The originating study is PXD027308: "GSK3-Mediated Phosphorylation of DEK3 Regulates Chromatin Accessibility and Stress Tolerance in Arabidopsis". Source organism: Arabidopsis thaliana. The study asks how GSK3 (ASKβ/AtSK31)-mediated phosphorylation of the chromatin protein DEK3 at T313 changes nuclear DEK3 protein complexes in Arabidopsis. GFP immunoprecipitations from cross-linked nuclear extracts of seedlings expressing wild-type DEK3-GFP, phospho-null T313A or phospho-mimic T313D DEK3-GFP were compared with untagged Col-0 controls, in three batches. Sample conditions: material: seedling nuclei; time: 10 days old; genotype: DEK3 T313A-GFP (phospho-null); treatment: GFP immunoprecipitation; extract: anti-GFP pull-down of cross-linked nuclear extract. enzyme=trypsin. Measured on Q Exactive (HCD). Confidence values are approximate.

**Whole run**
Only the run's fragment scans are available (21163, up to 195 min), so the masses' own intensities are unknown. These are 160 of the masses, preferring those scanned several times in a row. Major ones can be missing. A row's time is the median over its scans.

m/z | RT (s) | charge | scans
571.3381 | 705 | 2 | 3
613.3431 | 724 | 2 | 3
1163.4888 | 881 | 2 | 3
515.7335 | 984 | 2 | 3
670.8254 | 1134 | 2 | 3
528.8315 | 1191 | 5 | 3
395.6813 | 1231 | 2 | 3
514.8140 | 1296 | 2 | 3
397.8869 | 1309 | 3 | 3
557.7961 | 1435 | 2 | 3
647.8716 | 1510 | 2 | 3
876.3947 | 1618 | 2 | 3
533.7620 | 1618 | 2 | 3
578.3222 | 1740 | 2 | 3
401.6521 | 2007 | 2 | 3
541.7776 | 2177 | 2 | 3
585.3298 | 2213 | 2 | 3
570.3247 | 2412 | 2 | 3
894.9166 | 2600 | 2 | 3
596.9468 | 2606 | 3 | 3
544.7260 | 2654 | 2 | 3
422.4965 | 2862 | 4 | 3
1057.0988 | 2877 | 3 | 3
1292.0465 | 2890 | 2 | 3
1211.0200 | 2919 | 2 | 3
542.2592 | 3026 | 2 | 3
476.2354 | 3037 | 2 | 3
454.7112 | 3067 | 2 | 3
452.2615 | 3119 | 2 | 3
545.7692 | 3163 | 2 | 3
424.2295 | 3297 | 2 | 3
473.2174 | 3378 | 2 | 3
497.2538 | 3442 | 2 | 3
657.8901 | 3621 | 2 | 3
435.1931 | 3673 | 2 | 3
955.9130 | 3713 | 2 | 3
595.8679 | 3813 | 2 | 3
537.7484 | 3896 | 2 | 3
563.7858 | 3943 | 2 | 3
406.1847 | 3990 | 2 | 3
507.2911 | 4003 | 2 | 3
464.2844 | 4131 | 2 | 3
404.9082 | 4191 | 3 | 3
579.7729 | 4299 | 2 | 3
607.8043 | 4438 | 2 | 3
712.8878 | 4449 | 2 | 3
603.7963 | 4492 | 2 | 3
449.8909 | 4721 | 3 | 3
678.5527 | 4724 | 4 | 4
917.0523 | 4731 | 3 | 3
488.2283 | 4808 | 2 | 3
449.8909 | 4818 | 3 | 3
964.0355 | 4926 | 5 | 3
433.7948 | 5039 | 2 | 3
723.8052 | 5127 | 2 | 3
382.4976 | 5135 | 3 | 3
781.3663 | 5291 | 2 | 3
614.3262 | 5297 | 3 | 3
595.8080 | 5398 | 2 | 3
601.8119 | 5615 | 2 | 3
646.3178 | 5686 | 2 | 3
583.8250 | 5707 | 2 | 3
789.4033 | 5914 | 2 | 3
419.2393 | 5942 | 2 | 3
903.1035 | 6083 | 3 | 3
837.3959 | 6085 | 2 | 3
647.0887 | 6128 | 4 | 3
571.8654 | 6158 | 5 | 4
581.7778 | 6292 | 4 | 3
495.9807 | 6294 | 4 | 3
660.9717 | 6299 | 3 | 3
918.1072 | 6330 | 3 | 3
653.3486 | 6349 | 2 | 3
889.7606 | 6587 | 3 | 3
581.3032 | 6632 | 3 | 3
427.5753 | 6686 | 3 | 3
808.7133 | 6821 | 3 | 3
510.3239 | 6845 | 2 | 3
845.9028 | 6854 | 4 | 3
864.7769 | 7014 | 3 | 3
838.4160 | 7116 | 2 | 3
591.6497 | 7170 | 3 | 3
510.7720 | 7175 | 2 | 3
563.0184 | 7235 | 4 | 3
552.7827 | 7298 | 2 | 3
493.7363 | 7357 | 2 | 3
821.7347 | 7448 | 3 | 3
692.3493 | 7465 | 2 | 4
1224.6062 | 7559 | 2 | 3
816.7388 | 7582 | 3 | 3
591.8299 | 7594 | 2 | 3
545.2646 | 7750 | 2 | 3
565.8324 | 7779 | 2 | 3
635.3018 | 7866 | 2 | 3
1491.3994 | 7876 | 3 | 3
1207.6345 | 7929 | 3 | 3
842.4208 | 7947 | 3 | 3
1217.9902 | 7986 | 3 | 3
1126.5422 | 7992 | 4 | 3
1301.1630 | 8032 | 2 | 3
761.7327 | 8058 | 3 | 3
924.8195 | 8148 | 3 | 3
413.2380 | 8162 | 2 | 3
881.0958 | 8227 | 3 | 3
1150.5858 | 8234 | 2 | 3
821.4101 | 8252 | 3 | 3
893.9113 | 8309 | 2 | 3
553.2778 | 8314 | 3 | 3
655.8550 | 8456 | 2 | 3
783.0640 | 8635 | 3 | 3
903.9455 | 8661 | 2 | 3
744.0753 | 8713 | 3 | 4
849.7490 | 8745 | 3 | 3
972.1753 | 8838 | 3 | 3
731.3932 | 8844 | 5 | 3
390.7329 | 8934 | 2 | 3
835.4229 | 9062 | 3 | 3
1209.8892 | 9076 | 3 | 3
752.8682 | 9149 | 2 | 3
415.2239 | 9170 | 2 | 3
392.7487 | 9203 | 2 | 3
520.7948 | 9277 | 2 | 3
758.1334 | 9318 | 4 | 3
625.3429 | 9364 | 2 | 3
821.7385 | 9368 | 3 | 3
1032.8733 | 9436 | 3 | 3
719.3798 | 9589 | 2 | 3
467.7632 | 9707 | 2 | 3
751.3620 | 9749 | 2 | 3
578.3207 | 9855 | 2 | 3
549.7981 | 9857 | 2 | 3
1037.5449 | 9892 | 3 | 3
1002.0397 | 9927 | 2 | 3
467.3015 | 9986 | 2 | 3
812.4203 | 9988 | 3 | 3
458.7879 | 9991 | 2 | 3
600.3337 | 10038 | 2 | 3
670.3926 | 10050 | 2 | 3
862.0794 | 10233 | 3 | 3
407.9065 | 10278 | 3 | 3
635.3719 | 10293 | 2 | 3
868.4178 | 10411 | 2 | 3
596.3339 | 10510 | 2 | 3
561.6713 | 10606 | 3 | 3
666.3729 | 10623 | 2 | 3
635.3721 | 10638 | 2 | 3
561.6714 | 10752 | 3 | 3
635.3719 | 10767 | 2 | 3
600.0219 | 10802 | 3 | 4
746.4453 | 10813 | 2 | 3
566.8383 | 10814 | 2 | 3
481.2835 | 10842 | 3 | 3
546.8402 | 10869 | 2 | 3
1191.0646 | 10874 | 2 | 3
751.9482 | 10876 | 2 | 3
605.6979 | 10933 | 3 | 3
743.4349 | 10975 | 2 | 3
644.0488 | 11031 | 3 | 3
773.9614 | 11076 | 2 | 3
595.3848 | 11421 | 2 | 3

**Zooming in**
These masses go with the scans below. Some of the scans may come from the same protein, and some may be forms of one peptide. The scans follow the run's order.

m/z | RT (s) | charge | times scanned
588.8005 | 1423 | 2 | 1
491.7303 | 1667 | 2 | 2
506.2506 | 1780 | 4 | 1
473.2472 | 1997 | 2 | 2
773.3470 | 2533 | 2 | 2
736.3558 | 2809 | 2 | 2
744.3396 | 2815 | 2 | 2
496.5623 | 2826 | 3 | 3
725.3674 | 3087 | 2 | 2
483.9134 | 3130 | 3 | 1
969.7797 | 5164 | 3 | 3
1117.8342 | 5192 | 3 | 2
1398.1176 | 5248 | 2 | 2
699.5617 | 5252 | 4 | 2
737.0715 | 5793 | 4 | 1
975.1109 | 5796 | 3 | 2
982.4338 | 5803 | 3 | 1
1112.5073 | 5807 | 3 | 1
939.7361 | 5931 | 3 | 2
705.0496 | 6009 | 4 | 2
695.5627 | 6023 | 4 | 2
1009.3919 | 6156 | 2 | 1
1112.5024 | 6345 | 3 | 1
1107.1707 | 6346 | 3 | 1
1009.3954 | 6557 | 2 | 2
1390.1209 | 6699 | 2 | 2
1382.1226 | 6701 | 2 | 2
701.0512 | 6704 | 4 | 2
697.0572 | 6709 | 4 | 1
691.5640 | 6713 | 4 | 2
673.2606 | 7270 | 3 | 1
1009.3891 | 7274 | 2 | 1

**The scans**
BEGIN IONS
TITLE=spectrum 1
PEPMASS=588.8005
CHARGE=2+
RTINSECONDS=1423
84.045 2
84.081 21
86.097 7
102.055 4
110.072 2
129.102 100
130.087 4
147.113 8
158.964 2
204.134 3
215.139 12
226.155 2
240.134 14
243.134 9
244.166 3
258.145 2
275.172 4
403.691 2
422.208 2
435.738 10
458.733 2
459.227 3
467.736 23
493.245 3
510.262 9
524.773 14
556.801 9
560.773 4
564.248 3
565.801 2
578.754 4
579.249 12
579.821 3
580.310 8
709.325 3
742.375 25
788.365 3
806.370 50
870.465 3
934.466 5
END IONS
Fragment assignments: y1 +K at 147.113 | y2 +G at 204.134 | y3 +A at 275.172 | y4 +M[Oxidation] at 422.208 | y5 +A at 493.245 | y7 +SE at 709.325 | y8 +P at 806.370 | y8^2 at 403.691 | y9 +K at 934.466 | y9^2 at 467.736 | b2 +LE at 243.134 | y1-18 at 129.102 | y1-17 at 130.087 | y3-17 at 258.145 | y8-64 at 742.375 | y8-18 at 788.365 | y9-64 at 870.465 | y9-64^2 at 435.738 | y9-18^2 at 458.733 | y9-17^2 at 459.227 | a2 at 215.139 | precursor-64^2 at 556.801 | imm. E-18 at 84.045 | imm. K-17 at 84.081 | imm. L/I at 86.097 | imm. E at 102.055
Interpretation: LEKPSEAM[Oxidation]AGK [99%]

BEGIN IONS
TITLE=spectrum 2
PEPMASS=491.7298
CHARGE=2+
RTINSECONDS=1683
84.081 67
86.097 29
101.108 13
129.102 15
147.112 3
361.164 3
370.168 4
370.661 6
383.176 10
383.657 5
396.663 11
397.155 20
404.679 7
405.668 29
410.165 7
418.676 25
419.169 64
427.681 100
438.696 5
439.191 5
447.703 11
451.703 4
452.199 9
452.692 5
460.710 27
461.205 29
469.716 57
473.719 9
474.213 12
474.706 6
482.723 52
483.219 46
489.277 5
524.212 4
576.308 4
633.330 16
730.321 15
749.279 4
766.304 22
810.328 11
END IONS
Fragment assignments: none
Interpretation: unknown

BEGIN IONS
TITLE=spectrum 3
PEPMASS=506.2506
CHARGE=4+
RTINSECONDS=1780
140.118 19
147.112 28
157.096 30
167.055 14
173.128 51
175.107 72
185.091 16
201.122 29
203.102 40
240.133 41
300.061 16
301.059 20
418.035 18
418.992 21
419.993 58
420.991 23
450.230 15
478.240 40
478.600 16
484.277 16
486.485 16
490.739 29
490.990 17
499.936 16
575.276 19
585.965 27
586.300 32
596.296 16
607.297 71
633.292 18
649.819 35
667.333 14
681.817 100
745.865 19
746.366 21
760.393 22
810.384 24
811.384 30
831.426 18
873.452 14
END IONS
Fragment assignments: y1 +K at 147.112 | y6 at 575.276 | y8 +GK at 760.393 | y9 +A at 831.426 | y13^2 at 633.292 | y14^2 +P at 681.817 | y15^2 +K at 745.865 | y16^2 +E at 810.384 | y18^3 +SL at 607.297 | b2 +TT at 203.102 | y14-64^2 at 649.819 | b2-18 at 185.091 | b9-18^2 at 478.240 | a2 at 175.107 | int(SL-28) at 173.128 | int(SL) at 201.122 | y15^2 isotope at 746.366
Interpretation: TTSLEKPSEAM[Oxidation]AGKENAGGK [90%]

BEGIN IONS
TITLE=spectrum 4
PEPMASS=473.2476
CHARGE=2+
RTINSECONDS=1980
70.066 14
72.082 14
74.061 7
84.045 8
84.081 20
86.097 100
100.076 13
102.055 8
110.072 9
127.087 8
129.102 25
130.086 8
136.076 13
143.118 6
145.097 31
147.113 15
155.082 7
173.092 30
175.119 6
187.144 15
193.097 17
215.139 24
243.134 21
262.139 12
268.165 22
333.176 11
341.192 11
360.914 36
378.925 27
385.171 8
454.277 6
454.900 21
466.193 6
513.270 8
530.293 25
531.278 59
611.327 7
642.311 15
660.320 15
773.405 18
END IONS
Fragment assignments: y1 +K at 147.113 | y2 +N[Deamidated] at 262.139 | y3 +A at 333.176 | y5 +PT at 531.278 | y6 +E at 660.320 | y7 +I at 773.405 | b2 +AT at 173.092 | y1-18 at 129.102 | y1-17 at 130.086 | y5-18 at 513.270 | y6-18 at 642.311 | b2-18 at 155.082 | b3-18 at 268.165 | a2 at 145.097 | int(TI-28) at 187.144 | int(TI) at 215.139 | int(IE) at 243.134 | int(PTAN[Deamidated]) at 385.171 | imm. P at 70.066 | imm. T at 74.061 | imm. E-18 at 84.045 | imm. K-17 at 84.081 | imm. L/I at 86.097 | imm. E at 102.055
Interpretation: ATIEPTAN[Deamidated]K [99%]

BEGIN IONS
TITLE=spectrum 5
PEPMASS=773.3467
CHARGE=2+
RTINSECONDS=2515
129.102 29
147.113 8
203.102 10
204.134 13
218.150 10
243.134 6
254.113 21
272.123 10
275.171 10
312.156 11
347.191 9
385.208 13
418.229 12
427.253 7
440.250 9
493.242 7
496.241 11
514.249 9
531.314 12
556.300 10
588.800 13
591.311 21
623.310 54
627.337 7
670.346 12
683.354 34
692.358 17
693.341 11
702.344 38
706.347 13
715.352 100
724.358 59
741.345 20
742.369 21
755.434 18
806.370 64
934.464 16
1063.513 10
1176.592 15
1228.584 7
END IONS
Relative to scan 1, this peptide measures about 369.09 Da heavier. Shared peaks include that scan's y1, y2, y3, y5, y8 and y9.
Fragment assignments: y1 +K at 147.113 | y2 +G at 204.134 | y3 +A at 275.171 | y5 +AM[Oxidation] at 493.242 | y8 +PSE at 806.370 | y9 +K at 934.464 | y10 +E at 1063.513 | y11 +L at 1176.592 | y11^2 at 588.800 | b2 +TT at 203.102 | y1-18 at 129.102 | y8-64 at 742.369 | y12-98^2 at 623.310 | b3-98 at 272.123 | b4-98 at 385.208 | b5-98 at 514.249 | precursor-98^2 at 724.358 | precursor-64^2 at 741.345
Interpretation: TTS[Phospho]LEKPSEAM[Oxidation]AGK [98%]

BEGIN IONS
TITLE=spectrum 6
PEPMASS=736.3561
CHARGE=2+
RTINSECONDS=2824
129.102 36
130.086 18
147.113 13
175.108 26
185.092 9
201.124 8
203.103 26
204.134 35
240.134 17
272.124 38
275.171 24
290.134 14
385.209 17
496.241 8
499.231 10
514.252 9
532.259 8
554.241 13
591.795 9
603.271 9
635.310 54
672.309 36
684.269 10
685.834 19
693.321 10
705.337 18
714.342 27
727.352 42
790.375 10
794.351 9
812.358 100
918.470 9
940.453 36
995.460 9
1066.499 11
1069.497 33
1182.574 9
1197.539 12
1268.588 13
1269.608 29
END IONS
Against scan 5, the neutral mass is about 73.98 Da lighter. Recurring here: scan 5's b2, y1, y2 and y3.
Fragment assignments: y1 +K at 147.113 | y2 +G at 204.134 | y3 +A at 275.171 | y7 at 693.321 | y8 +P at 790.375 | y9 +K at 918.470 | y10 +E[Cation:Na] at 1069.497 | y11 +L at 1182.574 | y11^2 at 591.795 | y12 +S at 1269.608 | y12^2 at 635.310 | y13^2 +T at 685.834 | b2 +TT at 203.103 | b3 +S at 290.134 | b5 +LE[Cation:Na] at 554.241 | b9 at 995.460 | b10 +A at 1066.499 | b11 +M at 1197.539 | b12 +A at 1268.588 | y1-18 at 129.102 | y1-17 at 130.086 | b2-18 at 185.092 | b3-18 at 272.124 | b4-18 at 385.209 | a2 at 175.108 | precursor-18^2 at 727.352 | int(SL) at 201.124
Interpretation: TTSLEKPSEAMAGK, carrying a sodium ion in place of a proton (+21.982 Da) at an undetermined site [90%]

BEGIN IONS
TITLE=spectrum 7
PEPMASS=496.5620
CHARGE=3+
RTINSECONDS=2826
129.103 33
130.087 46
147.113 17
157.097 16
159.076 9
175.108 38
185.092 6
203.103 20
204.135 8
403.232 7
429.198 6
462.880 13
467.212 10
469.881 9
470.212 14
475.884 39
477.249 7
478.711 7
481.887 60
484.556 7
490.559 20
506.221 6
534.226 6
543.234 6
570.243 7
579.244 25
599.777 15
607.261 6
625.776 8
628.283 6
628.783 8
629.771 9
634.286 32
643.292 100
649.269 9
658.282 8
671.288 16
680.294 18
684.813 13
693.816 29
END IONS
Compared with scan 6, the neutral mass is about 15.97 Da heavier. Recurring here: scan 6's b2, y1 and y2. Shifted by that mass, divided by the ion's charge: that scan's y11^2 to 599.777, y12^2 to 643.292, y13^2 to 693.816.
Fragment assignments: y1 +K at 147.113 | y2 +G at 204.135 | y5 +AMA at 477.249 | y10^2 at 543.234 | y11^2 +L at 599.777 | y12^2 +S at 643.292 | y12^3 at 429.198 | y13^2 +T at 693.816 | y13^3 at 462.880 | b2 +TT at 203.103 | b9^2 at 506.221 | b11^2 +AM at 607.261 | b13^2 +AG at 671.288 | y1-18 at 129.103 | y1-17 at 130.087 | y10-18^2 at 534.226 | y12-18^2 at 634.286 | y13-18^2 at 684.813 | b2-18 at 185.092 | b6-18 at 680.294 | a2 at 175.108 | precursor-18^3 at 490.559
Interpretation: TTSLEKPSEAMAGK with a calcium ion in place of two protons (+37.947 Da); the site is not settled [90%]

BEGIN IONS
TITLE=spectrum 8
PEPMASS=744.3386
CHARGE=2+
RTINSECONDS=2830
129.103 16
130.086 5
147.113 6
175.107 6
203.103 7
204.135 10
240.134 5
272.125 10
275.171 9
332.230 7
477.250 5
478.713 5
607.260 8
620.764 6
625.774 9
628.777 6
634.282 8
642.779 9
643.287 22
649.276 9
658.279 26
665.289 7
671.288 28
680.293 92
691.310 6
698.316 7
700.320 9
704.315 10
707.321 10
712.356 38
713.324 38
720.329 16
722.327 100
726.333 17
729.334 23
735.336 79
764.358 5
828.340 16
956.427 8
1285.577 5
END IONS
Same neutral mass and time as scan 7, whose b2, b11^2, b13^2, y2, y5 and y12^2 are here too. So this is probably the same peptide, although on its own this scan gives no match.
Fragment assignments: none
Interpretation: not identified

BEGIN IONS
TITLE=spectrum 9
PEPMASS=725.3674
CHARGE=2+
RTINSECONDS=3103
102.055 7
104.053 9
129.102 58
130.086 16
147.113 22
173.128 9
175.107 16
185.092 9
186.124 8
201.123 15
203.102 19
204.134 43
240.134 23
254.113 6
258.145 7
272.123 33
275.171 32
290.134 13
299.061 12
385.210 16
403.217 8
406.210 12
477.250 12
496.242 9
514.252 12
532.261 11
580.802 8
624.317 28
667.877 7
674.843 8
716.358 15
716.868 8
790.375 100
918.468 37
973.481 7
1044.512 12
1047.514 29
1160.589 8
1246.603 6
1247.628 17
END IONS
Against scan 6, the neutral mass is about 21.98 Da lighter. Shared peaks include that scan's b2, b3, y1, y2, y3, y8 and y9. Shifted by that mass: scan 6's b5 to 532.261, b9 to 973.481, b10 to 1044.512, b12 to 1246.603, y10 to 1047.514.
Fragment assignments: y1 +K at 147.113 | y2 +G at 204.134 | y3 +A at 275.171 | y4 +M at 406.210 | y5 +A at 477.250 | y8 +PSE at 790.375 | y9 +K at 918.468 | y10 +E at 1047.514 | y11 +L at 1160.589 | y11^2 at 580.802 | y12 +S at 1247.628 | y12^2 at 624.317 | y13^2 +T at 674.843 | b2 +TT at 203.102 | b3 +S at 290.134 | b4 +L at 403.217 | b5 +E at 532.261 | b9 at 973.481 | b10 +A at 1044.512 | b12 +MA at 1246.603 | y1-18 at 129.102 | y1-17 at 130.086 | y2-18 at 186.124 | y3-17 at 258.145 | b2-18 at 185.092 | b3-18 at 272.123 | b4-18 at 385.210 | b5-18 at 514.252 | a2 at 175.107 | precursor-18^2 at 716.358 | int(SL-28) at 173.128 | int(SL) at 201.123 | imm. E at 102.055 | imm. M at 104.053
Interpretation: TTSLEKPSEAMAGK [99%]

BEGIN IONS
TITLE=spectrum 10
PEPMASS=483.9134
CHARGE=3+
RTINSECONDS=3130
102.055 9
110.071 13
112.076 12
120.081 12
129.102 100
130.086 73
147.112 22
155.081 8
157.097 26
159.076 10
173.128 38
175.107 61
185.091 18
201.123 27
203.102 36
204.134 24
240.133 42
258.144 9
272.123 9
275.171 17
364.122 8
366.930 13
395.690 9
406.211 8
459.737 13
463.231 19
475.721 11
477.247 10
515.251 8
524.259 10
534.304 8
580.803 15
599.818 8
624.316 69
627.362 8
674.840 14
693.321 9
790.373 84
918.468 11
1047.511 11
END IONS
Same neutral mass as scan 9, in a different charge state and at about the same time. Recurring here: scan 9's y4, y5, y8, y9, y10, y11^2, y12^2 and y13^2.
Fragment assignments: y1 +K at 147.112 | y2 +G at 204.134 | y3 +A at 275.171 | y4 +M at 406.211 | y5 +A at 477.247 | y7 +SE at 693.321 | y8 +P at 790.373 | y8^2 at 395.690 | y9 +K at 918.468 | y9^2 at 459.737 | y10 +E at 1047.511 | y10^2 at 524.259 | y11^2 +L at 580.803 | y12^2 +S at 624.316 | y13^2 +T at 674.840 | b2 +TT at 203.102 | y1-18 at 129.102 | y1-17 at 130.086 | y3-17 at 258.144 | y10-18^2 at 515.251 | b2-18 at 185.091 | b3-18 at 272.123 | a2 at 175.107 | int(SL-28) at 173.128 | int(SL) at 201.123 | imm. E at 102.055
Interpretation: TTSLEKPSEAMAGK [99%]

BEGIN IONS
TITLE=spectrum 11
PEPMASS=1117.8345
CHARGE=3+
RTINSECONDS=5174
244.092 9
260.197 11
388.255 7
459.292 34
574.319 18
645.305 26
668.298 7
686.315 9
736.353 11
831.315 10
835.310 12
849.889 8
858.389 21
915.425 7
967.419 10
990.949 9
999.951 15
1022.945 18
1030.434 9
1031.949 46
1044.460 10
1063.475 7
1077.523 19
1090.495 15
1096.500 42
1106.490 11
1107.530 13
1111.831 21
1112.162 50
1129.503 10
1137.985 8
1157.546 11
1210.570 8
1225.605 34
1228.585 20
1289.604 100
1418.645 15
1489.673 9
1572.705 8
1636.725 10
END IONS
Fragment assignments: y2 +IK at 260.197 | y3 +Q at 388.255 | y4 +A at 459.292 | y5 +D at 574.319 | y9 at 1077.523 | y11 +PD at 1289.604 | y11^2 at 645.305 | y12 +E at 1418.645 | y13 +A at 1489.673 | y14 +M[Oxidation] at 1636.725 | b2 +EN at 244.092 | b7 at 686.315 | b9 +TQ at 915.425 | b10 +E at 1044.460 | b11 +L at 1157.546 | b12 +A at 1228.585 | b14^2 +KD at 736.353 | b16^2 +ED at 858.389 | b18^2 +M[Oxidation]A at 967.419 | b19^2 +E at 1031.949 | b21^2 +PD at 1137.985 | y11-64 at 1225.605 | b7-18 at 668.298 | b12-18 at 1210.570 | b19-18^2 at 1022.945 | precursor-64^3 at 1096.500 | precursor-18^3 at 1111.831 | precursor-17^3 at 1112.162
Interpretation: ENAGGKETQELAKDEDM[Oxidation]AEPDNM[Oxidation]EIDAQIK [99%]

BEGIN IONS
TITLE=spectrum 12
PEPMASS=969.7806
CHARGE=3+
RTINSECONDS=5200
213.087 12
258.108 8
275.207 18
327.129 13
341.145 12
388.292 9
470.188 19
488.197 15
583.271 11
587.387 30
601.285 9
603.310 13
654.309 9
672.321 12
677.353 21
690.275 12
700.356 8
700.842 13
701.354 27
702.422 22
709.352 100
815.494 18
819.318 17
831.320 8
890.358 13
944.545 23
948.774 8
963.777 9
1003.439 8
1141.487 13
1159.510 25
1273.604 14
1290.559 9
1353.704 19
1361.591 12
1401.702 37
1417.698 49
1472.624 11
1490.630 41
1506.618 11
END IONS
Fragment assignments: y2 +KK at 275.207 | y3 +I at 388.292 | y5 +AQ at 587.387 | y6 +D at 702.422 | y7 +I at 815.494 | y8 +E at 944.545 | y10^2 +NM[Oxidation] at 603.310 | y12 +PD at 1417.698 | y12^2 at 709.352 | b4 at 488.197 | b5 +L at 601.285 | b6 +A at 672.321 | b10 at 1159.510 | b11 +M at 1290.559 | b12 +A at 1361.591 | b13 +E at 1490.630 | y12-64 at 1353.704 | y12-64^2 at 677.353 | y12-18^2 at 700.356 | y12-17^2 at 700.842 | b2-18 at 213.087 | b3-18 at 341.145 | b4-18 at 470.188 | b5-18 at 583.271 | b6-18 at 654.309 | b10-18 at 1141.487 | b13-18 at 1472.624 | precursor-18^3 at 963.777 | int(QE) at 258.108 | int(PDN) at 327.129
Interpretation: ETQELAKDEDMAEPDNM[Oxidation]EIDAQIKK [99%]

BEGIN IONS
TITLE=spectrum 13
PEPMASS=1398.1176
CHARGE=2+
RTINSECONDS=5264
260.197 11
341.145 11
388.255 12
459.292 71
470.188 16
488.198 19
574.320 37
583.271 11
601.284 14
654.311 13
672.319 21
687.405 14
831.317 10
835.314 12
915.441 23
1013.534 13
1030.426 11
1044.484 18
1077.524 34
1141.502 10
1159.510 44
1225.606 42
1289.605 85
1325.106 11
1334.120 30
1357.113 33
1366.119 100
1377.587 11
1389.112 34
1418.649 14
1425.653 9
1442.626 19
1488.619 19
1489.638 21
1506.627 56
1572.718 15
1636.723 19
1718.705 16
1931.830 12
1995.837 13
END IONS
Relative to scan 12, the neutral mass is about 112.10 Da lighter. The peaks in common include that scan's b4, b5, b6 and b10.
Fragment assignments: y2 +IK at 260.197 | y3 +Q at 388.255 | y4 +A at 459.292 | y5 +D at 574.320 | y6 +I at 687.405 | y9 +NM[Oxidation]E at 1077.524 | y11 +PD at 1289.605 | y12 +E at 1418.649 | y14 +M[Oxidation]A at 1636.723 | b4 at 488.198 | b5 +L at 601.284 | b6 +A at 672.319 | b8 +KD at 915.441 | b9 +E at 1044.484 | b10 +D at 1159.510 | b12 +M[Oxidation]A at 1377.587 | b13 +E at 1506.627 | b15 +PD at 1718.705 | y11-64 at 1225.606 | y14-64 at 1572.718 | b3-18 at 341.145 | b4-18 at 470.188 | b5-18 at 583.271 | b6-18 at 654.311 | b10-18 at 1141.502 | b13-64 at 1442.626 | b13-18 at 1488.619 | precursor-64^2 at 1366.119 | precursor-18^2 at 1389.112
Interpretation: ETQELAKDEDM[Oxidation]AEPDNM[Oxidation]EIDAQIK [99%]

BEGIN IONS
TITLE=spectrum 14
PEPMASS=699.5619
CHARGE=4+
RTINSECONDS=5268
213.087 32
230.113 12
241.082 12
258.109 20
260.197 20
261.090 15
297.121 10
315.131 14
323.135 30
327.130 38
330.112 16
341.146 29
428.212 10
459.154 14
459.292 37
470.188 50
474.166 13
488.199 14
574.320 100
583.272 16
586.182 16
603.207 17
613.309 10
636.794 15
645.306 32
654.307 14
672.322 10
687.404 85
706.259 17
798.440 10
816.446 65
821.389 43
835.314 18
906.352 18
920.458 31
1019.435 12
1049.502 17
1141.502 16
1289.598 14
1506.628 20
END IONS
Same neutral mass as scan 13, at another charge and at about the same time. The peaks in common include scan 13's b4, b6, b13, y2, y4, y5, y6 and y11.
Fragment assignments: y2 +IK at 260.197 | y4 +AQ at 459.292 | y5 +D at 574.320 | y6 +I at 687.404 | y7 +E at 816.446 | y11 at 1289.598 | y11^2 at 645.306 | b4 at 488.199 | b6 +LA at 672.322 | b13 at 1506.628 | y7-18 at 798.440 | y11-64^2 at 613.309 | y11-17^2 at 636.794 | b2-18 at 213.087 | b3-18 at 341.146 | b4-18 at 470.188 | b5-18 at 583.272 | b6-18 at 654.307 | b10-18 at 1141.502 | int(TQ) at 230.113 | int(QE) at 258.109 | int(DAQ) at 315.131 | int(PDN) at 327.130 | int(IDAQ) at 428.212 | int(PDNM[Oxidation]) at 474.166 | int(PDNM[Oxidation]E) at 603.207
Interpretation: ETQELAKDEDM[Oxidation]AEPDNM[Oxidation]EIDAQIK [90%]

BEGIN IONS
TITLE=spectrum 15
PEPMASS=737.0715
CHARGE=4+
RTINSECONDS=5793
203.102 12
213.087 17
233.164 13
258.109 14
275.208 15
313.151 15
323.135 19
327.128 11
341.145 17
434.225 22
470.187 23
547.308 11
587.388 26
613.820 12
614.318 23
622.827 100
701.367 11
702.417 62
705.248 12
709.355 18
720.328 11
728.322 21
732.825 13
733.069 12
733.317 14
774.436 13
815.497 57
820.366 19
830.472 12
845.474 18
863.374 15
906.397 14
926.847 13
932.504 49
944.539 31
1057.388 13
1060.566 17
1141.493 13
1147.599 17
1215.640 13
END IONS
Fragment assignments: y2 +KK at 275.208 | y5 +AQI at 587.388 | y6 +D at 702.417 | y7 +I at 815.497 | y8 +E at 944.539 | y12^2 at 720.328 | y14^2 +AE at 820.366 | b2-18 at 213.087 | b3-18 at 341.145 | b4-18 at 470.187 | b10-18 at 1141.493 | b16-18^2 at 926.847 | b18-17^2 at 1057.388 | a2 at 203.102 | int(QE) at 258.109
Interpretation: ETQELAKDEDM[Oxidation]AEPDNMEIDAQIKK plus a calcium ion in place of two protons (+37.947 Da), site not determined [40%]

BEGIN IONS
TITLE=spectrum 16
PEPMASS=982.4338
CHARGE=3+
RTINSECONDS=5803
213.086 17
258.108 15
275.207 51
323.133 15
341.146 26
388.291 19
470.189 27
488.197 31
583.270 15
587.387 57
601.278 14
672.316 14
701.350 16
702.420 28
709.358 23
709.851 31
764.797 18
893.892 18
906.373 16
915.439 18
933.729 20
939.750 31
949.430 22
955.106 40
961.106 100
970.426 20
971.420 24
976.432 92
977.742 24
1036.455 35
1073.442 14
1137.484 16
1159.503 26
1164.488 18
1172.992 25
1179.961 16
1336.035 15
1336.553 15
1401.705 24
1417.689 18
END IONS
Fragment assignments: y2 +KK at 275.207 | y3 +I at 388.291 | y5 +AQ at 587.387 | y6 +D at 702.420 | y12 at 1417.689 | y12^2 at 709.358 | y15^2 +MAE[Cation:K] at 893.892 | y18^2 +DED at 1073.442 | y19^2 +K at 1137.484 | y20^2 +A at 1172.992 | b4 at 488.197 | b5 +L at 601.278 | b6 +A at 672.316 | b8 +KD at 915.439 | b10 +ED at 1159.503 | b13^2 +MAE[Cation:K] at 764.797 | b20^2 at 1179.961 | b23^2 +AQI at 1336.035 | y20-17^2 at 1164.488 | b2-18 at 213.086 | b3-18 at 341.146 | b4-18 at 470.189 | b5-18 at 583.270 | precursor-18^3 at 976.432 | int(QE) at 258.108
Interpretation: ETQELAKDEDMAEPDNM[Oxidation]EIDAQIKK plus a potassium ion in place of a proton (+37.956 Da), site not determined [30%]; ETQELAKDEDM[Oxidation]AEPDNMEIDAQIKK with a potassium ion in place of a proton (+37.956 Da); the site is not settled [10%]
These differ only in where the modification sits.

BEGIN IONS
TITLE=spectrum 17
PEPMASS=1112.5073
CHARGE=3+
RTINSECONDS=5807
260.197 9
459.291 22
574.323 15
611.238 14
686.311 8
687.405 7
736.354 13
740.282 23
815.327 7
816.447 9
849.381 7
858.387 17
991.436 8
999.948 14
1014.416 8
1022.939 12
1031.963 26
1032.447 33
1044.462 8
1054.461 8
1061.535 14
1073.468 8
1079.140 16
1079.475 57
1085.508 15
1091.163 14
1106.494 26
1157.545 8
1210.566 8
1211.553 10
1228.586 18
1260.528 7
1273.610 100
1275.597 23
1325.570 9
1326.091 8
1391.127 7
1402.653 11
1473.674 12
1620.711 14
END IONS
Compared with scan 11, the neutral mass is about 15.98 Da lighter. The peaks in common include scan 11's b10, b11, b12, b14^2, b16^2, y2, y4 and y5. Moved by the same mass: that scan's y9 to 1061.535, y11 to 1273.610, y12 to 1402.653, y13 to 1473.674, y14 to 1620.711.
Fragment assignments: y2 +IK at 260.197 | y4 +AQ at 459.291 | y5 +D at 574.323 | y6 +I at 687.405 | y7 +E at 816.447 | y9 +NM at 1061.535 | y11 +PD at 1273.610 | y12 +E at 1402.653 | y13 +A at 1473.674 | y14 +M[Oxidation] at 1620.711 | y18^2 at 1054.461 | b7 at 686.311 | b10 +TQE at 1044.462 | b11 +L at 1157.545 | b12 +A at 1228.586 | b14^2 +KD at 736.354 | b16^2 +ED at 858.387 | b23^2 at 1260.528 | b12-18 at 1210.566 | b12-17 at 1211.553 | b16-18^2 at 849.381 | b19-18^2 at 1022.939 | precursor-64^3 at 1091.163 | precursor-18^3 at 1106.494
Interpretation: ENAGGKETQELAKDEDM[Oxidation]AEPDNMEIDAQIK [90%]

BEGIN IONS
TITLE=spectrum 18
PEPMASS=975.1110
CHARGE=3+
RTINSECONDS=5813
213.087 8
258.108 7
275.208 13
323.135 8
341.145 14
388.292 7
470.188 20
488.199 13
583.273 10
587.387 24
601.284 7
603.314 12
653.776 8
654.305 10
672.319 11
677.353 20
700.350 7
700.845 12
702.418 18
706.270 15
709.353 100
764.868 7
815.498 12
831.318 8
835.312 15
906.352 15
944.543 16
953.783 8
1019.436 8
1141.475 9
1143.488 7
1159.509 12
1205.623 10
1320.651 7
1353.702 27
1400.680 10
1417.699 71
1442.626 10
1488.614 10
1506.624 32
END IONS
Against scan 12, this peptide measures about 15.99 Da heavier. The peaks in common include scan 12's y3, y5, y6, y7, y8, y10^2, y12 and y12^2. Moved by the same mass: scan 12's b13 to 1506.624.
Fragment assignments: y2 +KK at 275.208 | y3 +I at 388.292 | y5 +AQ at 587.387 | y6 +D at 702.418 | y7 +I at 815.498 | y8 +E at 944.543 | y10 +NM[Oxidation] at 1205.623 | y10^2 at 603.314 | y11 +D at 1320.651 | y12 +P at 1417.699 | y12^2 at 709.353 | b4 at 488.199 | b5 +L at 601.284 | b6 +A at 672.319 | b10 at 1159.509 | b11^2 +M[Oxidation] at 653.776 | b13 +AE at 1506.624 | y12-64 at 1353.702 | y12-17 at 1400.680 | y12-64^2 at 677.353 | y12-18^2 at 700.350 | y12-17^2 at 700.845 | y13-18^2 at 764.868 | b2-18 at 213.087 | b3-18 at 341.145 | b4-18 at 470.188 | b5-18 at 583.273 | b6-18 at 654.305 | b13-64 at 1442.626 | b13-18 at 1488.614 | precursor-64^3 at 953.783 | int(QE) at 258.108
Interpretation: ETQELAKDEDM[Oxidation]AEPDNM[Oxidation]EIDAQIKK [99%]

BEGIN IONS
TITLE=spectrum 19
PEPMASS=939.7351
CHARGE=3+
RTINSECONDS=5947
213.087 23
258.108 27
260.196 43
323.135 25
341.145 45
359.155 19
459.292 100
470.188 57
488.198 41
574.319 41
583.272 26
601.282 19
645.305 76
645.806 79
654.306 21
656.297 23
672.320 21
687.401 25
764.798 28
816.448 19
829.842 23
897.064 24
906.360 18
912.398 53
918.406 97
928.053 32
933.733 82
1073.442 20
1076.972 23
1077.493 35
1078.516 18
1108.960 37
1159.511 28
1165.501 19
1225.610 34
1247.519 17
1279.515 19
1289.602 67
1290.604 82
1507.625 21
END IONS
Fragment assignments: y2 +IK at 260.196 | y4 +AQ at 459.292 | y5 +D at 574.319 | y6 +I at 687.401 | y7 +E at 816.448 | y11 at 1289.602 | y11^2 at 645.305 | y14^2 +MAE[Cation:K] at 829.842 | y18^2 at 1073.442 | y19^2 +A at 1108.960 | y20^2 +L at 1165.501 | b3 +ETQ at 359.155 | b4 +E at 488.198 | b5 +L at 601.282 | b6 +A at 672.320 | b10 at 1159.511 | b13^2 +MAE[Cation:K] at 764.798 | y11-64 at 1225.610 | b2-18 at 213.087 | b3-18 at 341.145 | b4-18 at 470.188 | b5-18 at 583.272 | b6-18 at 654.306 | precursor-64^3 at 918.406 | precursor-18^3 at 933.733 | int(QE) at 258.108 | y11^2 isotope at 645.806 | y11 isotope at 1290.604
Interpretation: ETQELAKDEDMAEPDNM[Oxidation]EIDAQIK with a potassium ion in place of a proton (+37.956 Da) (unlocalised) [40%]

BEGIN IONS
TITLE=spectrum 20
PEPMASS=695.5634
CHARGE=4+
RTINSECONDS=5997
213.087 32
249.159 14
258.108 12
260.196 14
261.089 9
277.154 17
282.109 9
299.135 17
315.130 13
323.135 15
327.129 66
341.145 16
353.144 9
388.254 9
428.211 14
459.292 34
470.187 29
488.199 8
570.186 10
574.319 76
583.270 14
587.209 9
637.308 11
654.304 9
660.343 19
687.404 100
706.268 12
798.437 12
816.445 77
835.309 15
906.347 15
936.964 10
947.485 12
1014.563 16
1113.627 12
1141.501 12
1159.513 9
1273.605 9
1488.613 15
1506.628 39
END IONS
Relative to scan 14, this peptide measures about 15.99 Da lighter. Shared peaks include that scan's b4, b13, y2, y4, y5, y6 and y7. Shifted by that mass, divided by the ion's charge: scan 14's y11 to 1273.605, y11^2 to 637.308.
Fragment assignments: y2 +IK at 260.196 | y3 +Q at 388.254 | y4 +A at 459.292 | y5 +D at 574.319 | y6 +I at 687.404 | y7 +E at 816.445 | y8 +M at 947.485 | y11 +PDN at 1273.605 | y11^2 at 637.308 | b4 at 488.199 | b10 at 1159.513 | b13 +M[Oxidation]AE at 1506.628 | y7-18 at 798.437 | b2-18 at 213.087 | b3-18 at 341.145 | b4-18 at 470.187 | b5-18 at 583.270 | b6-18 at 654.304 | b10-18 at 1141.501 | b13-18 at 1488.613 | int(QE) at 258.108 | int(ME) at 261.089 | int(DAQ) at 315.130 | int(PDN) at 327.129 | int(IDAQ) at 428.211 | int(PDNME) at 587.209
Interpretation: ETQELAKDEDM[Oxidation]AEPDNMEIDAQIK [90%]

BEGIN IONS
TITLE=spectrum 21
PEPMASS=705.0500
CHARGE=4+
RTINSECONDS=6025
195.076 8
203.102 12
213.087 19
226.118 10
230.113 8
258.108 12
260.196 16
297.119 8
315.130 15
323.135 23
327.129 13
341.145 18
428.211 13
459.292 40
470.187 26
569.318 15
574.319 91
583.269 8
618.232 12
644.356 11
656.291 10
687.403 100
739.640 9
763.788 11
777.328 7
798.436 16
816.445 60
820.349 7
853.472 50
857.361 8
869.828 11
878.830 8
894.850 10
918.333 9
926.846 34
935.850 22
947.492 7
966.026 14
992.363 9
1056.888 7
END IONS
Fragment assignments: y2 +IK at 260.196 | y4 +AQ at 459.292 | y5 +D at 574.319 | y6 +I at 687.403 | y7 +E at 816.445 | y8 +M at 947.492 | y19^3 at 739.640 | y20^3 +L at 777.328 | y21^3 +E at 820.349 | b15^2 at 878.830 | b16^2 +N at 935.850 | y7-18 at 798.436 | b2-18 at 213.087 | b3-18 at 341.145 | b4-18 at 470.187 | b5-18 at 583.269 | b13-18^2 at 763.788 | b15-18^2 at 869.828 | b16-18^2 at 926.846 | b17-18^2 at 992.363 | b18-18^2 at 1056.888 | a2 at 203.102 | int(TQ) at 230.113 | int(QE) at 258.108 | int(DAQ) at 315.130 | int(PDN) at 327.129 | int(IDAQ) at 428.211
Interpretation: ETQELAKDEDM[Oxidation]AEPDNMEIDAQIK + a calcium ion in place of two protons (+37.947 Da) (site open) [35%]

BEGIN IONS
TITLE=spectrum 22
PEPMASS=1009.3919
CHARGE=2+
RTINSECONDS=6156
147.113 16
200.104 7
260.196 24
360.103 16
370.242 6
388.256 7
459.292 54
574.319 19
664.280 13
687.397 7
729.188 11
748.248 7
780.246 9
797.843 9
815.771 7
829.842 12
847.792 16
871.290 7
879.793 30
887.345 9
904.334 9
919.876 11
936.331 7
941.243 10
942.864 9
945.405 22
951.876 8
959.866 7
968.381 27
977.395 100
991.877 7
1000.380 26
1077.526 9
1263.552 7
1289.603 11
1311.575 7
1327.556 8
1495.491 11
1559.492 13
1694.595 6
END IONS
Against scan 20, this peptide measures about 761.46 Da lighter. The peaks in common include scan 20's y2, y3, y4, y5 and y6.
Fragment assignments: y1 +K at 147.113 | y2 +I at 260.196 | y3 +Q at 388.256 | y4 +A at 459.292 | y5 +D at 574.319 | y6 +I at 687.397 | y9 +NM[Oxidation]E at 1077.526 | y11 +PD at 1289.603 | y14^2 +MAE[Cation:K] at 829.842 | y15^2 +D at 887.345 | y16^2 +E at 951.876 | b3 +DED at 360.103 | b6 +MAE[Cation:K] at 729.188 | b13 at 1559.492 | y3-18 at 370.242 | y14-64^2 at 797.843 | y16-64^2 at 919.876 | y16-18^2 at 942.864 | b13-64 at 1495.491 | b15-64 at 1694.595 | precursor-64^2 at 977.395 | precursor-18^2 at 1000.380 | int(AQ) at 200.104
Interpretation: DEDMAEPDNM[Oxidation]EIDAQIK and a potassium ion in place of a proton (+37.956 Da), position not fixed by the fragments [90%]

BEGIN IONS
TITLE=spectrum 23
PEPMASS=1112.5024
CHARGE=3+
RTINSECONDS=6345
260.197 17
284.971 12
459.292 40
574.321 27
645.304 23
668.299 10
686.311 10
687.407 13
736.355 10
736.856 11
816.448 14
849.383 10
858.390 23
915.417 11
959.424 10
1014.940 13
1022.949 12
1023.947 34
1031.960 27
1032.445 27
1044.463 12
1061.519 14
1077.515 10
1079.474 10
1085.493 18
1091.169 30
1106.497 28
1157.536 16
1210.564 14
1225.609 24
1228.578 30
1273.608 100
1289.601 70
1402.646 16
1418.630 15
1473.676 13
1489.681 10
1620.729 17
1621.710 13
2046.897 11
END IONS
The same precursor as scan 17, but 9 min later. A modification may sit on another residue here, which would move the fragments between the two sites. Shared peaks include scan 17's b14^2, b16^2, y2, y4, y5, y6, y7 and y14.
Fragment assignments: y2 +IK at 260.197 | y4 +AQ at 459.292 | y5 +D at 574.321 | y6 +I at 687.407 | y7 +E at 816.448 | y9 +NM[Oxidation] at 1077.515 | y11 +PD at 1289.601 | y11^2 at 645.304 | y12 +E at 1418.630 | y13 +A at 1489.681 | y14 +M at 1620.729 | b7 at 686.311 | b9 +TQ at 915.417 | b10 +E at 1044.463 | b11 +L at 1157.536 | b12 +A at 1228.578 | b14^2 +KD at 736.355 | b16^2 +ED at 858.390 | b18^2 +MA at 959.424 | b19 +E at 2046.897 | b19^2 at 1023.947 | y11-64 at 1225.609 | y26-18^2 at 1473.676 | b7-18 at 668.299 | b12-18 at 1210.564 | b16-18^2 at 849.383 | b19-18^2 at 1014.940 | precursor-64^3 at 1091.169 | precursor-18^3 at 1106.497 | b14^2 isotope at 736.856
Interpretation: ENAGGKETQELAKDEDMAEPDNM[Oxidation]EIDAQIK [99%]

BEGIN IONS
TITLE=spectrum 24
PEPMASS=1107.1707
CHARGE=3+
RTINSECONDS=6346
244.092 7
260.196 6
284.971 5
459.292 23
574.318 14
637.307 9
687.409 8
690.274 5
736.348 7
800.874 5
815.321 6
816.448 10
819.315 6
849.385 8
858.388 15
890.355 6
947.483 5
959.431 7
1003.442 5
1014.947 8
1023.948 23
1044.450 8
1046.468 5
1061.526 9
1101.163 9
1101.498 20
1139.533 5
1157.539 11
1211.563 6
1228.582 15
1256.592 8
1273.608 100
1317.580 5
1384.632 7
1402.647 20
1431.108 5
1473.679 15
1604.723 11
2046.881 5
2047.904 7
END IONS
Compared with scan 23, the neutral mass is about 16.00 Da lighter. Recurring here: scan 23's b18^2, b19, b19^2, y2, y4, y5, y6 and y7. Shifted by that mass, divided by the ion's charge: scan 23's y9 to 1061.526, y11 to 1273.608, y11^2 to 637.307, y12 to 1402.647, y13 to 1473.679.
Fragment assignments: y2 +IK at 260.196 | y4 +AQ at 459.292 | y5 +D at 574.318 | y6 +I at 687.409 | y7 +E at 816.448 | y8 +M at 947.483 | y9 +N at 1061.526 | y11 +PD at 1273.608 | y11^2 at 637.307 | y12 +E at 1402.647 | y13 +A at 1473.679 | y14 +M at 1604.723 | y18^2 at 1046.468 | b2 +EN at 244.092 | b10 at 1044.450 | b11 +L at 1157.539 | b12 +A at 1228.582 | b14^2 +KD at 736.348 | b15^2 +E at 800.874 | b16^2 +D at 858.388 | b18^2 +MA at 959.431 | b19 +E at 2046.881 | b19^2 at 1023.948 | b26^2 at 1431.108 | y11-17 at 1256.592 | y12-18 at 1384.632 | b11-18 at 1139.533 | b12-17 at 1211.563 | b16-18^2 at 849.385 | b19-18^2 at 1014.947 | precursor-18^3 at 1101.163 | precursor-17^3 at 1101.498
Interpretation: ENAGGKETQELAKDEDMAEPDNMEIDAQIK [99%]

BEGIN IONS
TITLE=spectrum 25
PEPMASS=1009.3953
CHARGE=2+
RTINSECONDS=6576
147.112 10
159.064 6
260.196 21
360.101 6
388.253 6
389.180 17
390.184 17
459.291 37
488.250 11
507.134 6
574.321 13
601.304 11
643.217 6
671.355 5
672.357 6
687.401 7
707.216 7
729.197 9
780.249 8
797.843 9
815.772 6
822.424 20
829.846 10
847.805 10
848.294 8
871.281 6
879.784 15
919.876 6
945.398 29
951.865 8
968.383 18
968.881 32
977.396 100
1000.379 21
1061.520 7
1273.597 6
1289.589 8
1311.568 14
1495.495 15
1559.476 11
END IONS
Same precursor as scan 22, but 7 min later. A modification may sit on another residue here, which would move the fragments between the two sites. The peaks in common include scan 22's y1, y2, y3, y4, y5, y6, y14^2 and y16^2.
Fragment assignments: y1 +K at 147.112 | y2 +I at 260.196 | y3 +Q at 388.253 | y4 +A at 459.291 | y5 +D at 574.321 | y6 +I at 687.401 | y9 +NME at 1061.520 | y11 +PD[Cation:K] at 1311.568 | y14^2 +M[Oxidation]AE at 829.846 | y16^2 +ED at 951.865 | b3 +DED at 360.101 | b4 +M[Oxidation] at 507.134 | b6 +AE at 707.216 | b13 at 1559.476 | y14-64^2 at 797.843 | y16-64^2 at 919.876 | b6-64 at 643.217 | b13-64 at 1495.495 | precursor-18^2 at 1000.379
Interpretation: DEDM[Oxidation]AEPDNMEIDAQIK, carrying a potassium ion in place of a proton (+37.956 Da) at an undetermined site [90%]

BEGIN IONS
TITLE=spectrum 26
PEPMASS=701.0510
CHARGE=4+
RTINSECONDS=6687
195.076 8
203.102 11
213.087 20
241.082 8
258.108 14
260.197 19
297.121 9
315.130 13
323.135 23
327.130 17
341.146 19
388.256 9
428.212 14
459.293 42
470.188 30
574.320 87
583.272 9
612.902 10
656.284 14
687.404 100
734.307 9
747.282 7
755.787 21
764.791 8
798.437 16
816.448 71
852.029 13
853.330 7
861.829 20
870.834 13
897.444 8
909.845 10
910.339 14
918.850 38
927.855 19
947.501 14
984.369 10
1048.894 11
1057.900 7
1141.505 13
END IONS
Fragment assignments: y2 +IK at 260.197 | y3 +Q at 388.256 | y4 +A at 459.293 | y5 +D at 574.320 | y6 +I at 687.404 | y7 +E at 816.448 | y19^3 at 734.307 | b13^2 at 764.791 | b15^2 +PD at 870.834 | b16^2 +N at 927.855 | b18^2 +ME at 1057.900 | y7-18 at 798.437 | b2-18 at 213.087 | b3-18 at 341.146 | b4-18 at 470.188 | b5-18 at 583.272 | b10-18 at 1141.505 | b13-18^2 at 755.787 | b15-18^2 at 861.829 | b16-18^2 at 918.850 | b17-18^2 at 984.369 | b18-18^2 at 1048.894 | a2 at 203.102 | int(QE) at 258.108 | int(DAQ) at 315.130 | int(PDN) at 327.130 | int(IDAQ) at 428.212
Interpretation: ETQELAKDEDMAEPDNMEIDAQIK + a calcium ion in place of two protons (+37.947 Da) (site open) [40%]

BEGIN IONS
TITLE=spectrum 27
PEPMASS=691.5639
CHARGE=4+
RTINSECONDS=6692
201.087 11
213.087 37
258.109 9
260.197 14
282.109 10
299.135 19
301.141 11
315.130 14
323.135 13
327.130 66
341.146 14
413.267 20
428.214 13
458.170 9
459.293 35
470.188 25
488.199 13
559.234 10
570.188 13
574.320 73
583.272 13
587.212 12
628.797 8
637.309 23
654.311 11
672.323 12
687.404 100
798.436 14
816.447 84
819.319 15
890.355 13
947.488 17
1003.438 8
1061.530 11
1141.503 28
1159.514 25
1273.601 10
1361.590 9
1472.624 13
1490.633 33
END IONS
Against scan 20, the neutral mass is about 16.00 Da lighter. The peaks in common include scan 20's y2, y4, y5, y6, y7, y8, y11 and y11^2. Shifted by that mass: scan 20's b13 to 1490.633.
Fragment assignments: y2 +IK at 260.197 | y4 +AQ at 459.293 | y5 +D at 574.320 | y6 +I at 687.404 | y7 +E at 816.447 | y8 +M at 947.488 | y9 +N at 1061.530 | y11 +PD at 1273.601 | y11^2 at 637.309 | b4 at 488.199 | b6 +LA at 672.323 | b10 at 1159.514 | b12 +MA at 1361.590 | b13 +E at 1490.633 | y7-18 at 798.436 | y11-17^2 at 628.797 | b2-18 at 213.087 | b3-18 at 341.146 | b4-18 at 470.188 | b5-18 at 583.272 | b6-18 at 654.311 | b10-18 at 1141.503 | b13-18 at 1472.624 | int(AE) at 201.087 | int(QE) at 258.109 | int(DAQ) at 315.130 | int(PDN) at 327.130 | int(IDAQ) at 428.214 | int(PDNM) at 458.170 | int(PDNME) at 587.212
Interpretation: ETQELAKDEDMAEPDNMEIDAQIK [99%]

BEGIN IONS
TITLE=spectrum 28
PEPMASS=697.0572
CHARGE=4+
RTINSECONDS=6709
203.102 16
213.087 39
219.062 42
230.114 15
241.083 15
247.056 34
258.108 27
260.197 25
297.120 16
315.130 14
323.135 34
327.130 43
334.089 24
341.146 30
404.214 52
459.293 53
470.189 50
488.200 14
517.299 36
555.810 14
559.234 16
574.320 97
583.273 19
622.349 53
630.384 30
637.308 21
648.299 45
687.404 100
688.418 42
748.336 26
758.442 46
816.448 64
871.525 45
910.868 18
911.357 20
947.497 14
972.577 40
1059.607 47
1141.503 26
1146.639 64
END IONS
Fragment assignments: y2 +IK at 260.197 | y4 +AQ at 459.293 | y5 +D at 574.320 | y6 +I at 687.404 | y7 +E at 816.448 | y11^2 at 648.299 | y13^2 +AE at 748.336 | b4 at 488.200 | b2-18 at 213.087 | b3-18 at 341.146 | b4-18 at 470.189 | b5-18 at 583.273 | b10-18 at 1141.503 | b16-18^2 at 910.868 | b16-17^2 at 911.357 | a2 at 203.102 | int(TQ) at 230.114 | int(QE) at 258.108 | int(DAQ) at 315.130
Interpretation: ETQELAKDEDMAEPDNMEIDAQIK plus a sodium ion in place of a proton (+21.982 Da), site not determined [40%]

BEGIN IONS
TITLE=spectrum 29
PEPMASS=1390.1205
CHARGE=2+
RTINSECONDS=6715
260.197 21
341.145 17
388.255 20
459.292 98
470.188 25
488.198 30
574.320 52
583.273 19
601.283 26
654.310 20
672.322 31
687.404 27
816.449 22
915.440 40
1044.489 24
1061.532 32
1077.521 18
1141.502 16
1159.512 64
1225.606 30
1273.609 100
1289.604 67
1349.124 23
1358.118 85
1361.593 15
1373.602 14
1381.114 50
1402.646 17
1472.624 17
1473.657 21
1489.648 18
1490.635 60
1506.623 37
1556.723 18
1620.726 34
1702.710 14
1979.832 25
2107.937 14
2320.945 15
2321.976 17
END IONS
Same neutral mass as scan 20, at another charge, but 12 min later. A modification may sit on another residue here, which would move the fragments between the two sites. Recurring here: scan 20's b4, b10, y2, y3, y4, y5, y6 and y7.
Fragment assignments: y2 +IK at 260.197 | y3 +Q at 388.255 | y4 +A at 459.292 | y5 +D at 574.320 | y6 +I at 687.404 | y7 +E at 816.449 | y9 +NM[Oxidation] at 1077.521 | y11 +PD at 1289.604 | y14 +MAE at 1620.726 | y17 +DED at 1979.832 | b4 at 488.198 | b5 +L at 601.283 | b6 +A at 672.322 | b8 +KD at 915.440 | b9 +E at 1044.489 | b10 +D at 1159.512 | b12 +MA at 1361.593 | b13 +E at 1490.635 | b15 +PD at 1702.710 | b20 at 2320.945 | y11-64 at 1225.606 | y14-64 at 1556.723 | b3-18 at 341.145 | b4-18 at 470.188 | b5-18 at 583.273 | b6-18 at 654.310 | b10-18 at 1141.502 | b13-18 at 1472.624 | precursor-64^2 at 1358.118 | precursor-18^2 at 1381.114
Interpretation: ETQELAKDEDMAEPDNM[Oxidation]EIDAQIK [99%]

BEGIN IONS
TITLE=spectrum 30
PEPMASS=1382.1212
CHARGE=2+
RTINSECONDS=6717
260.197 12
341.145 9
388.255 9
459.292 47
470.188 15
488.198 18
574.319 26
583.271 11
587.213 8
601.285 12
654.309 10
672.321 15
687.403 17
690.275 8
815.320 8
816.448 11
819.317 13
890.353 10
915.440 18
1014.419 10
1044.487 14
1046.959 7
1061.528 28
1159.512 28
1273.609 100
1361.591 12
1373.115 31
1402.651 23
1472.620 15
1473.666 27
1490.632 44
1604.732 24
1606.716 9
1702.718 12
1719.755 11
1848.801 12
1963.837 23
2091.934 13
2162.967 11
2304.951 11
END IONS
Same neutral mass as scan 27, at another charge and at about the same time. The peaks in common include scan 27's b13, y2, y4, y5, y6, y7, y9 and y11.
Fragment assignments: y2 +IK at 260.197 | y3 +Q at 388.255 | y4 +A at 459.292 | y5 +D at 574.319 | y6 +I at 687.403 | y7 +E at 816.448 | y9 +NM at 1061.528 | y11 +PD at 1273.609 | y12 +E at 1402.651 | y14 +MA at 1604.732 | y15 +D at 1719.755 | y16 +E at 1848.801 | y17 +D at 1963.837 | y18 +K at 2091.934 | y19 +A at 2162.967 | b4 at 488.198 | b5 +L at 601.285 | b6 +A at 672.321 | b8 +KD at 915.440 | b9 +E at 1044.487 | b10 +D at 1159.512 | b12 +MA at 1361.591 | b13 +E at 1490.632 | b15 +PD at 1702.718 | b20 at 2304.951 | b3-18 at 341.145 | b4-18 at 470.188 | b5-18 at 583.271 | b6-18 at 654.309 | b13-18 at 1472.620 | precursor-18^2 at 1373.115 | int(PDNME) at 587.213
Interpretation: ETQELAKDEDMAEPDNMEIDAQIK [99%]

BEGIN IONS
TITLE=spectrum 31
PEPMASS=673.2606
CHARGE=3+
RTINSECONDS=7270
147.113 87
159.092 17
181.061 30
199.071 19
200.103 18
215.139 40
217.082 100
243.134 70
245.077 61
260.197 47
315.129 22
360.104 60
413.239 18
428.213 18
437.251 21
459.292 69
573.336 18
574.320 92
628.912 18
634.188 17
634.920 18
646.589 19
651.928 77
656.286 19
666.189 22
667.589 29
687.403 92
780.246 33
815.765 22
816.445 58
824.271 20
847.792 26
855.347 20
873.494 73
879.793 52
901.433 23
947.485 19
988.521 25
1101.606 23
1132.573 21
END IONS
Same neutral mass as scan 22, at another charge, but 19 min later. A modification may sit on another residue here, which would move the fragments between the two sites. The peaks in common include that scan's b3, y1, y2, y4, y5 and y6.
Fragment assignments: y1 +K at 147.113 | y2 +I at 260.197 | y4 +AQ at 459.292 | y5 +D at 574.320 | y6 +I at 687.403 | y7 +E at 816.445 | y8 +M at 947.485 | y11^2 +PD[Cation:Ca]N at 656.286 | y16^3 at 634.920 | b2 +DE at 245.077 | b3 +D at 360.104 | a2 at 217.082 | precursor-64^3 at 651.928 | precursor-17^3 at 667.589 | int(AQ) at 200.103 | int(EI-28) at 215.139 | int(EI) at 243.134 | int(DAQ) at 315.129 | int(IDAQ) at 428.213
Interpretation: DEDM[Oxidation]AEPDNMEIDAQIK and a calcium ion in place of two protons (+37.947 Da), position not fixed by the fragments [85%]

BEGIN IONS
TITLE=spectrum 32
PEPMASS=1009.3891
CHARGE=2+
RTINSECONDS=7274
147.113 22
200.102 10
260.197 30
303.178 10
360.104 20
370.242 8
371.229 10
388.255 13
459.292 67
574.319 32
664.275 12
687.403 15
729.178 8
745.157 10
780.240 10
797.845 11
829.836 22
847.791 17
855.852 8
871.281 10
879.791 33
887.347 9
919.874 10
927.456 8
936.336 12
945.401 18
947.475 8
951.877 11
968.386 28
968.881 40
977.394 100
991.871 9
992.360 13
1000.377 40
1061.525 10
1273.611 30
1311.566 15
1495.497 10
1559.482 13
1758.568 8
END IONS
The same neutral mass as scan 31, at another charge and at about the same time. A modification may sit on another residue here, which would move the fragments between the two sites. Recurring here: scan 31's b3, y1, y2, y4, y5, y6 and y8.
Fragment assignments: y1 +K at 147.113 | y2 +I at 260.197 | y3 +Q at 388.255 | y4 +A at 459.292 | y5 +D at 574.319 | y6 +I at 687.403 | y8 +ME at 947.475 | y9 +N at 1061.525 | y11 +PD at 1273.611 | y14^2 +M[Oxidation]AE[Cation:Ca] at 829.836 | y15^2 +D at 887.347 | y16^2 +E at 951.877 | b3 +DED at 360.104 | b6 +M[Oxidation]AE[Cation:Ca] at 745.157 | b13 at 1559.482 | b15 +AQ at 1758.568 | y3-18 at 370.242 | y3-17 at 371.229 | y14-64^2 at 797.845 | y16-64^2 at 919.874 | precursor-18^2 at 1000.377 | int(AQ) at 200.102
Interpretation: DEDM[Oxidation]AEPDNMEIDAQIK with a calcium ion in place of two protons (+37.947 Da); the site is not settled [90%]

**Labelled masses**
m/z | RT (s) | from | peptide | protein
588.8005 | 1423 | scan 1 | LEKPSEAM[Oxidation]AGK | DEK3
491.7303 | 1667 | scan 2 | no label | -
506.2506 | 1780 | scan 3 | TTSLEKPSEAM[Oxidation]AGKENAGGK | DEK3
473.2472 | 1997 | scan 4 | ATIEPTAN[Deamidated]K | DEK3
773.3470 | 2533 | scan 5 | TTS[Phospho]LEKPSEAM[Oxidation]AGK | DEK3
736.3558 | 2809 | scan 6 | TTSLEKPSEAMAGK with a sodium ion in place of a proton (+21.982 Da); the site is not settled | DEK3
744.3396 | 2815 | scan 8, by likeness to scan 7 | TTSLEKPSEAMAGK, carrying a calcium ion in place of two protons (+37.947 Da) at an undetermined site | DEK3
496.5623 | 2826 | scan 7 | TTSLEKPSEAMAGK plus a calcium ion in place of two protons (+37.947 Da), site not determined | DEK3
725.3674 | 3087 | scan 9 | TTSLEKPSEAMAGK | DEK3
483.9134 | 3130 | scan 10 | TTSLEKPSEAMAGK | DEK3
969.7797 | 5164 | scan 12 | ETQELAKDEDMAEPDNM[Oxidation]EIDAQIKK | DEK3
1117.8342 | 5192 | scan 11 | ENAGGKETQELAKDEDM[Oxidation]AEPDNM[Oxidation]EIDAQIK | DEK3
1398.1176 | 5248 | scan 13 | ETQELAKDEDM[Oxidation]AEPDNM[Oxidation]EIDAQIK | DEK3
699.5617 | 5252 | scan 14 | ETQELAKDEDM[Oxidation]AEPDNM[Oxidation]EIDAQIK | DEK3
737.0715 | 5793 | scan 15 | ETQELAKDEDM[Oxidation]AEPDNMEIDAQIKK plus a calcium ion in place of two protons (+37.947 Da), site not determined (only a guess) | DEK3, if the peptide is right
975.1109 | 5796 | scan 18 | ETQELAKDEDM[Oxidation]AEPDNM[Oxidation]EIDAQIKK | DEK3
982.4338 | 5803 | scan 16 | ETQELAKDEDMAEPDNM[Oxidation]EIDAQIKK plus a potassium ion in place of a proton (+37.956 Da), site not determined (only a guess) | DEK3, if the peptide is right
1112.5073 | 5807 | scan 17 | ENAGGKETQELAKDEDM[Oxidation]AEPDNMEIDAQIK | DEK3
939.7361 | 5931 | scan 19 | ETQELAKDEDMAEPDNM[Oxidation]EIDAQIK with a potassium ion in place of a proton (+37.956 Da) (unlocalised) (only a guess) | DEK3, if the peptide is right
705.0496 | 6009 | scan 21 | ETQELAKDEDM[Oxidation]AEPDNMEIDAQIK with a calcium ion in place of two protons (+37.947 Da) (unlocalised) (only a guess) | DEK3, if the peptide is right
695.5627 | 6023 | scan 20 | ETQELAKDEDM[Oxidation]AEPDNMEIDAQIK | DEK3
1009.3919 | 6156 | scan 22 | DEDMAEPDNM[Oxidation]EIDAQIK and a potassium ion in place of a proton (+37.956 Da), position not fixed by the fragments | DEK3
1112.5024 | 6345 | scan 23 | ENAGGKETQELAKDEDMAEPDNM[Oxidation]EIDAQIK | DEK3
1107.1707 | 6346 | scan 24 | ENAGGKETQELAKDEDMAEPDNMEIDAQIK | DEK3
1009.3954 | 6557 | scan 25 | DEDM[Oxidation]AEPDNMEIDAQIK, carrying a potassium ion in place of a proton (+37.956 Da) at an undetermined site | DEK3
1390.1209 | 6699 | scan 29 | ETQELAKDEDMAEPDNM[Oxidation]EIDAQIK | DEK3
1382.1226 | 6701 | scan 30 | ETQELAKDEDMAEPDNMEIDAQIK | DEK3
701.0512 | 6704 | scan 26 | ETQELAKDEDMAEPDNMEIDAQIK with a calcium ion in place of two protons (+37.947 Da); the site is not settled (only a guess) | DEK3, if the peptide is right
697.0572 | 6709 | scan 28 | ETQELAKDEDMAEPDNMEIDAQIK + a sodium ion in place of a proton (+21.982 Da) (site open) (only a guess) | DEK3, if the peptide is right
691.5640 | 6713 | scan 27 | ETQELAKDEDMAEPDNMEIDAQIK | DEK3
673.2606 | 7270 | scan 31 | DEDM[Oxidation]AEPDNMEIDAQIK and a calcium ion in place of two protons (+37.947 Da), position not fixed by the fragments | DEK3
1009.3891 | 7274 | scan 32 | DEDM[Oxidation]AEPDNMEIDAQIK with a calcium ion in place of two protons (+37.947 Da); the site is not settled | DEK3

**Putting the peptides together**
- Scans 1, 3, 4, 5, 6, 7, 9, 10, 11, 12, 13, 14, 17, 18, 20, 22, 23, 24, 25, 27, 29, 30, 31 and 32: 8 peptides of DEK domain-containing chromatin-associated protein 3 (DEK3, Q9SUA1). These scans cover residues 7-60 of its 763 residues. Scans 15, 16, 19, 21, 26 and 28 may belong here too.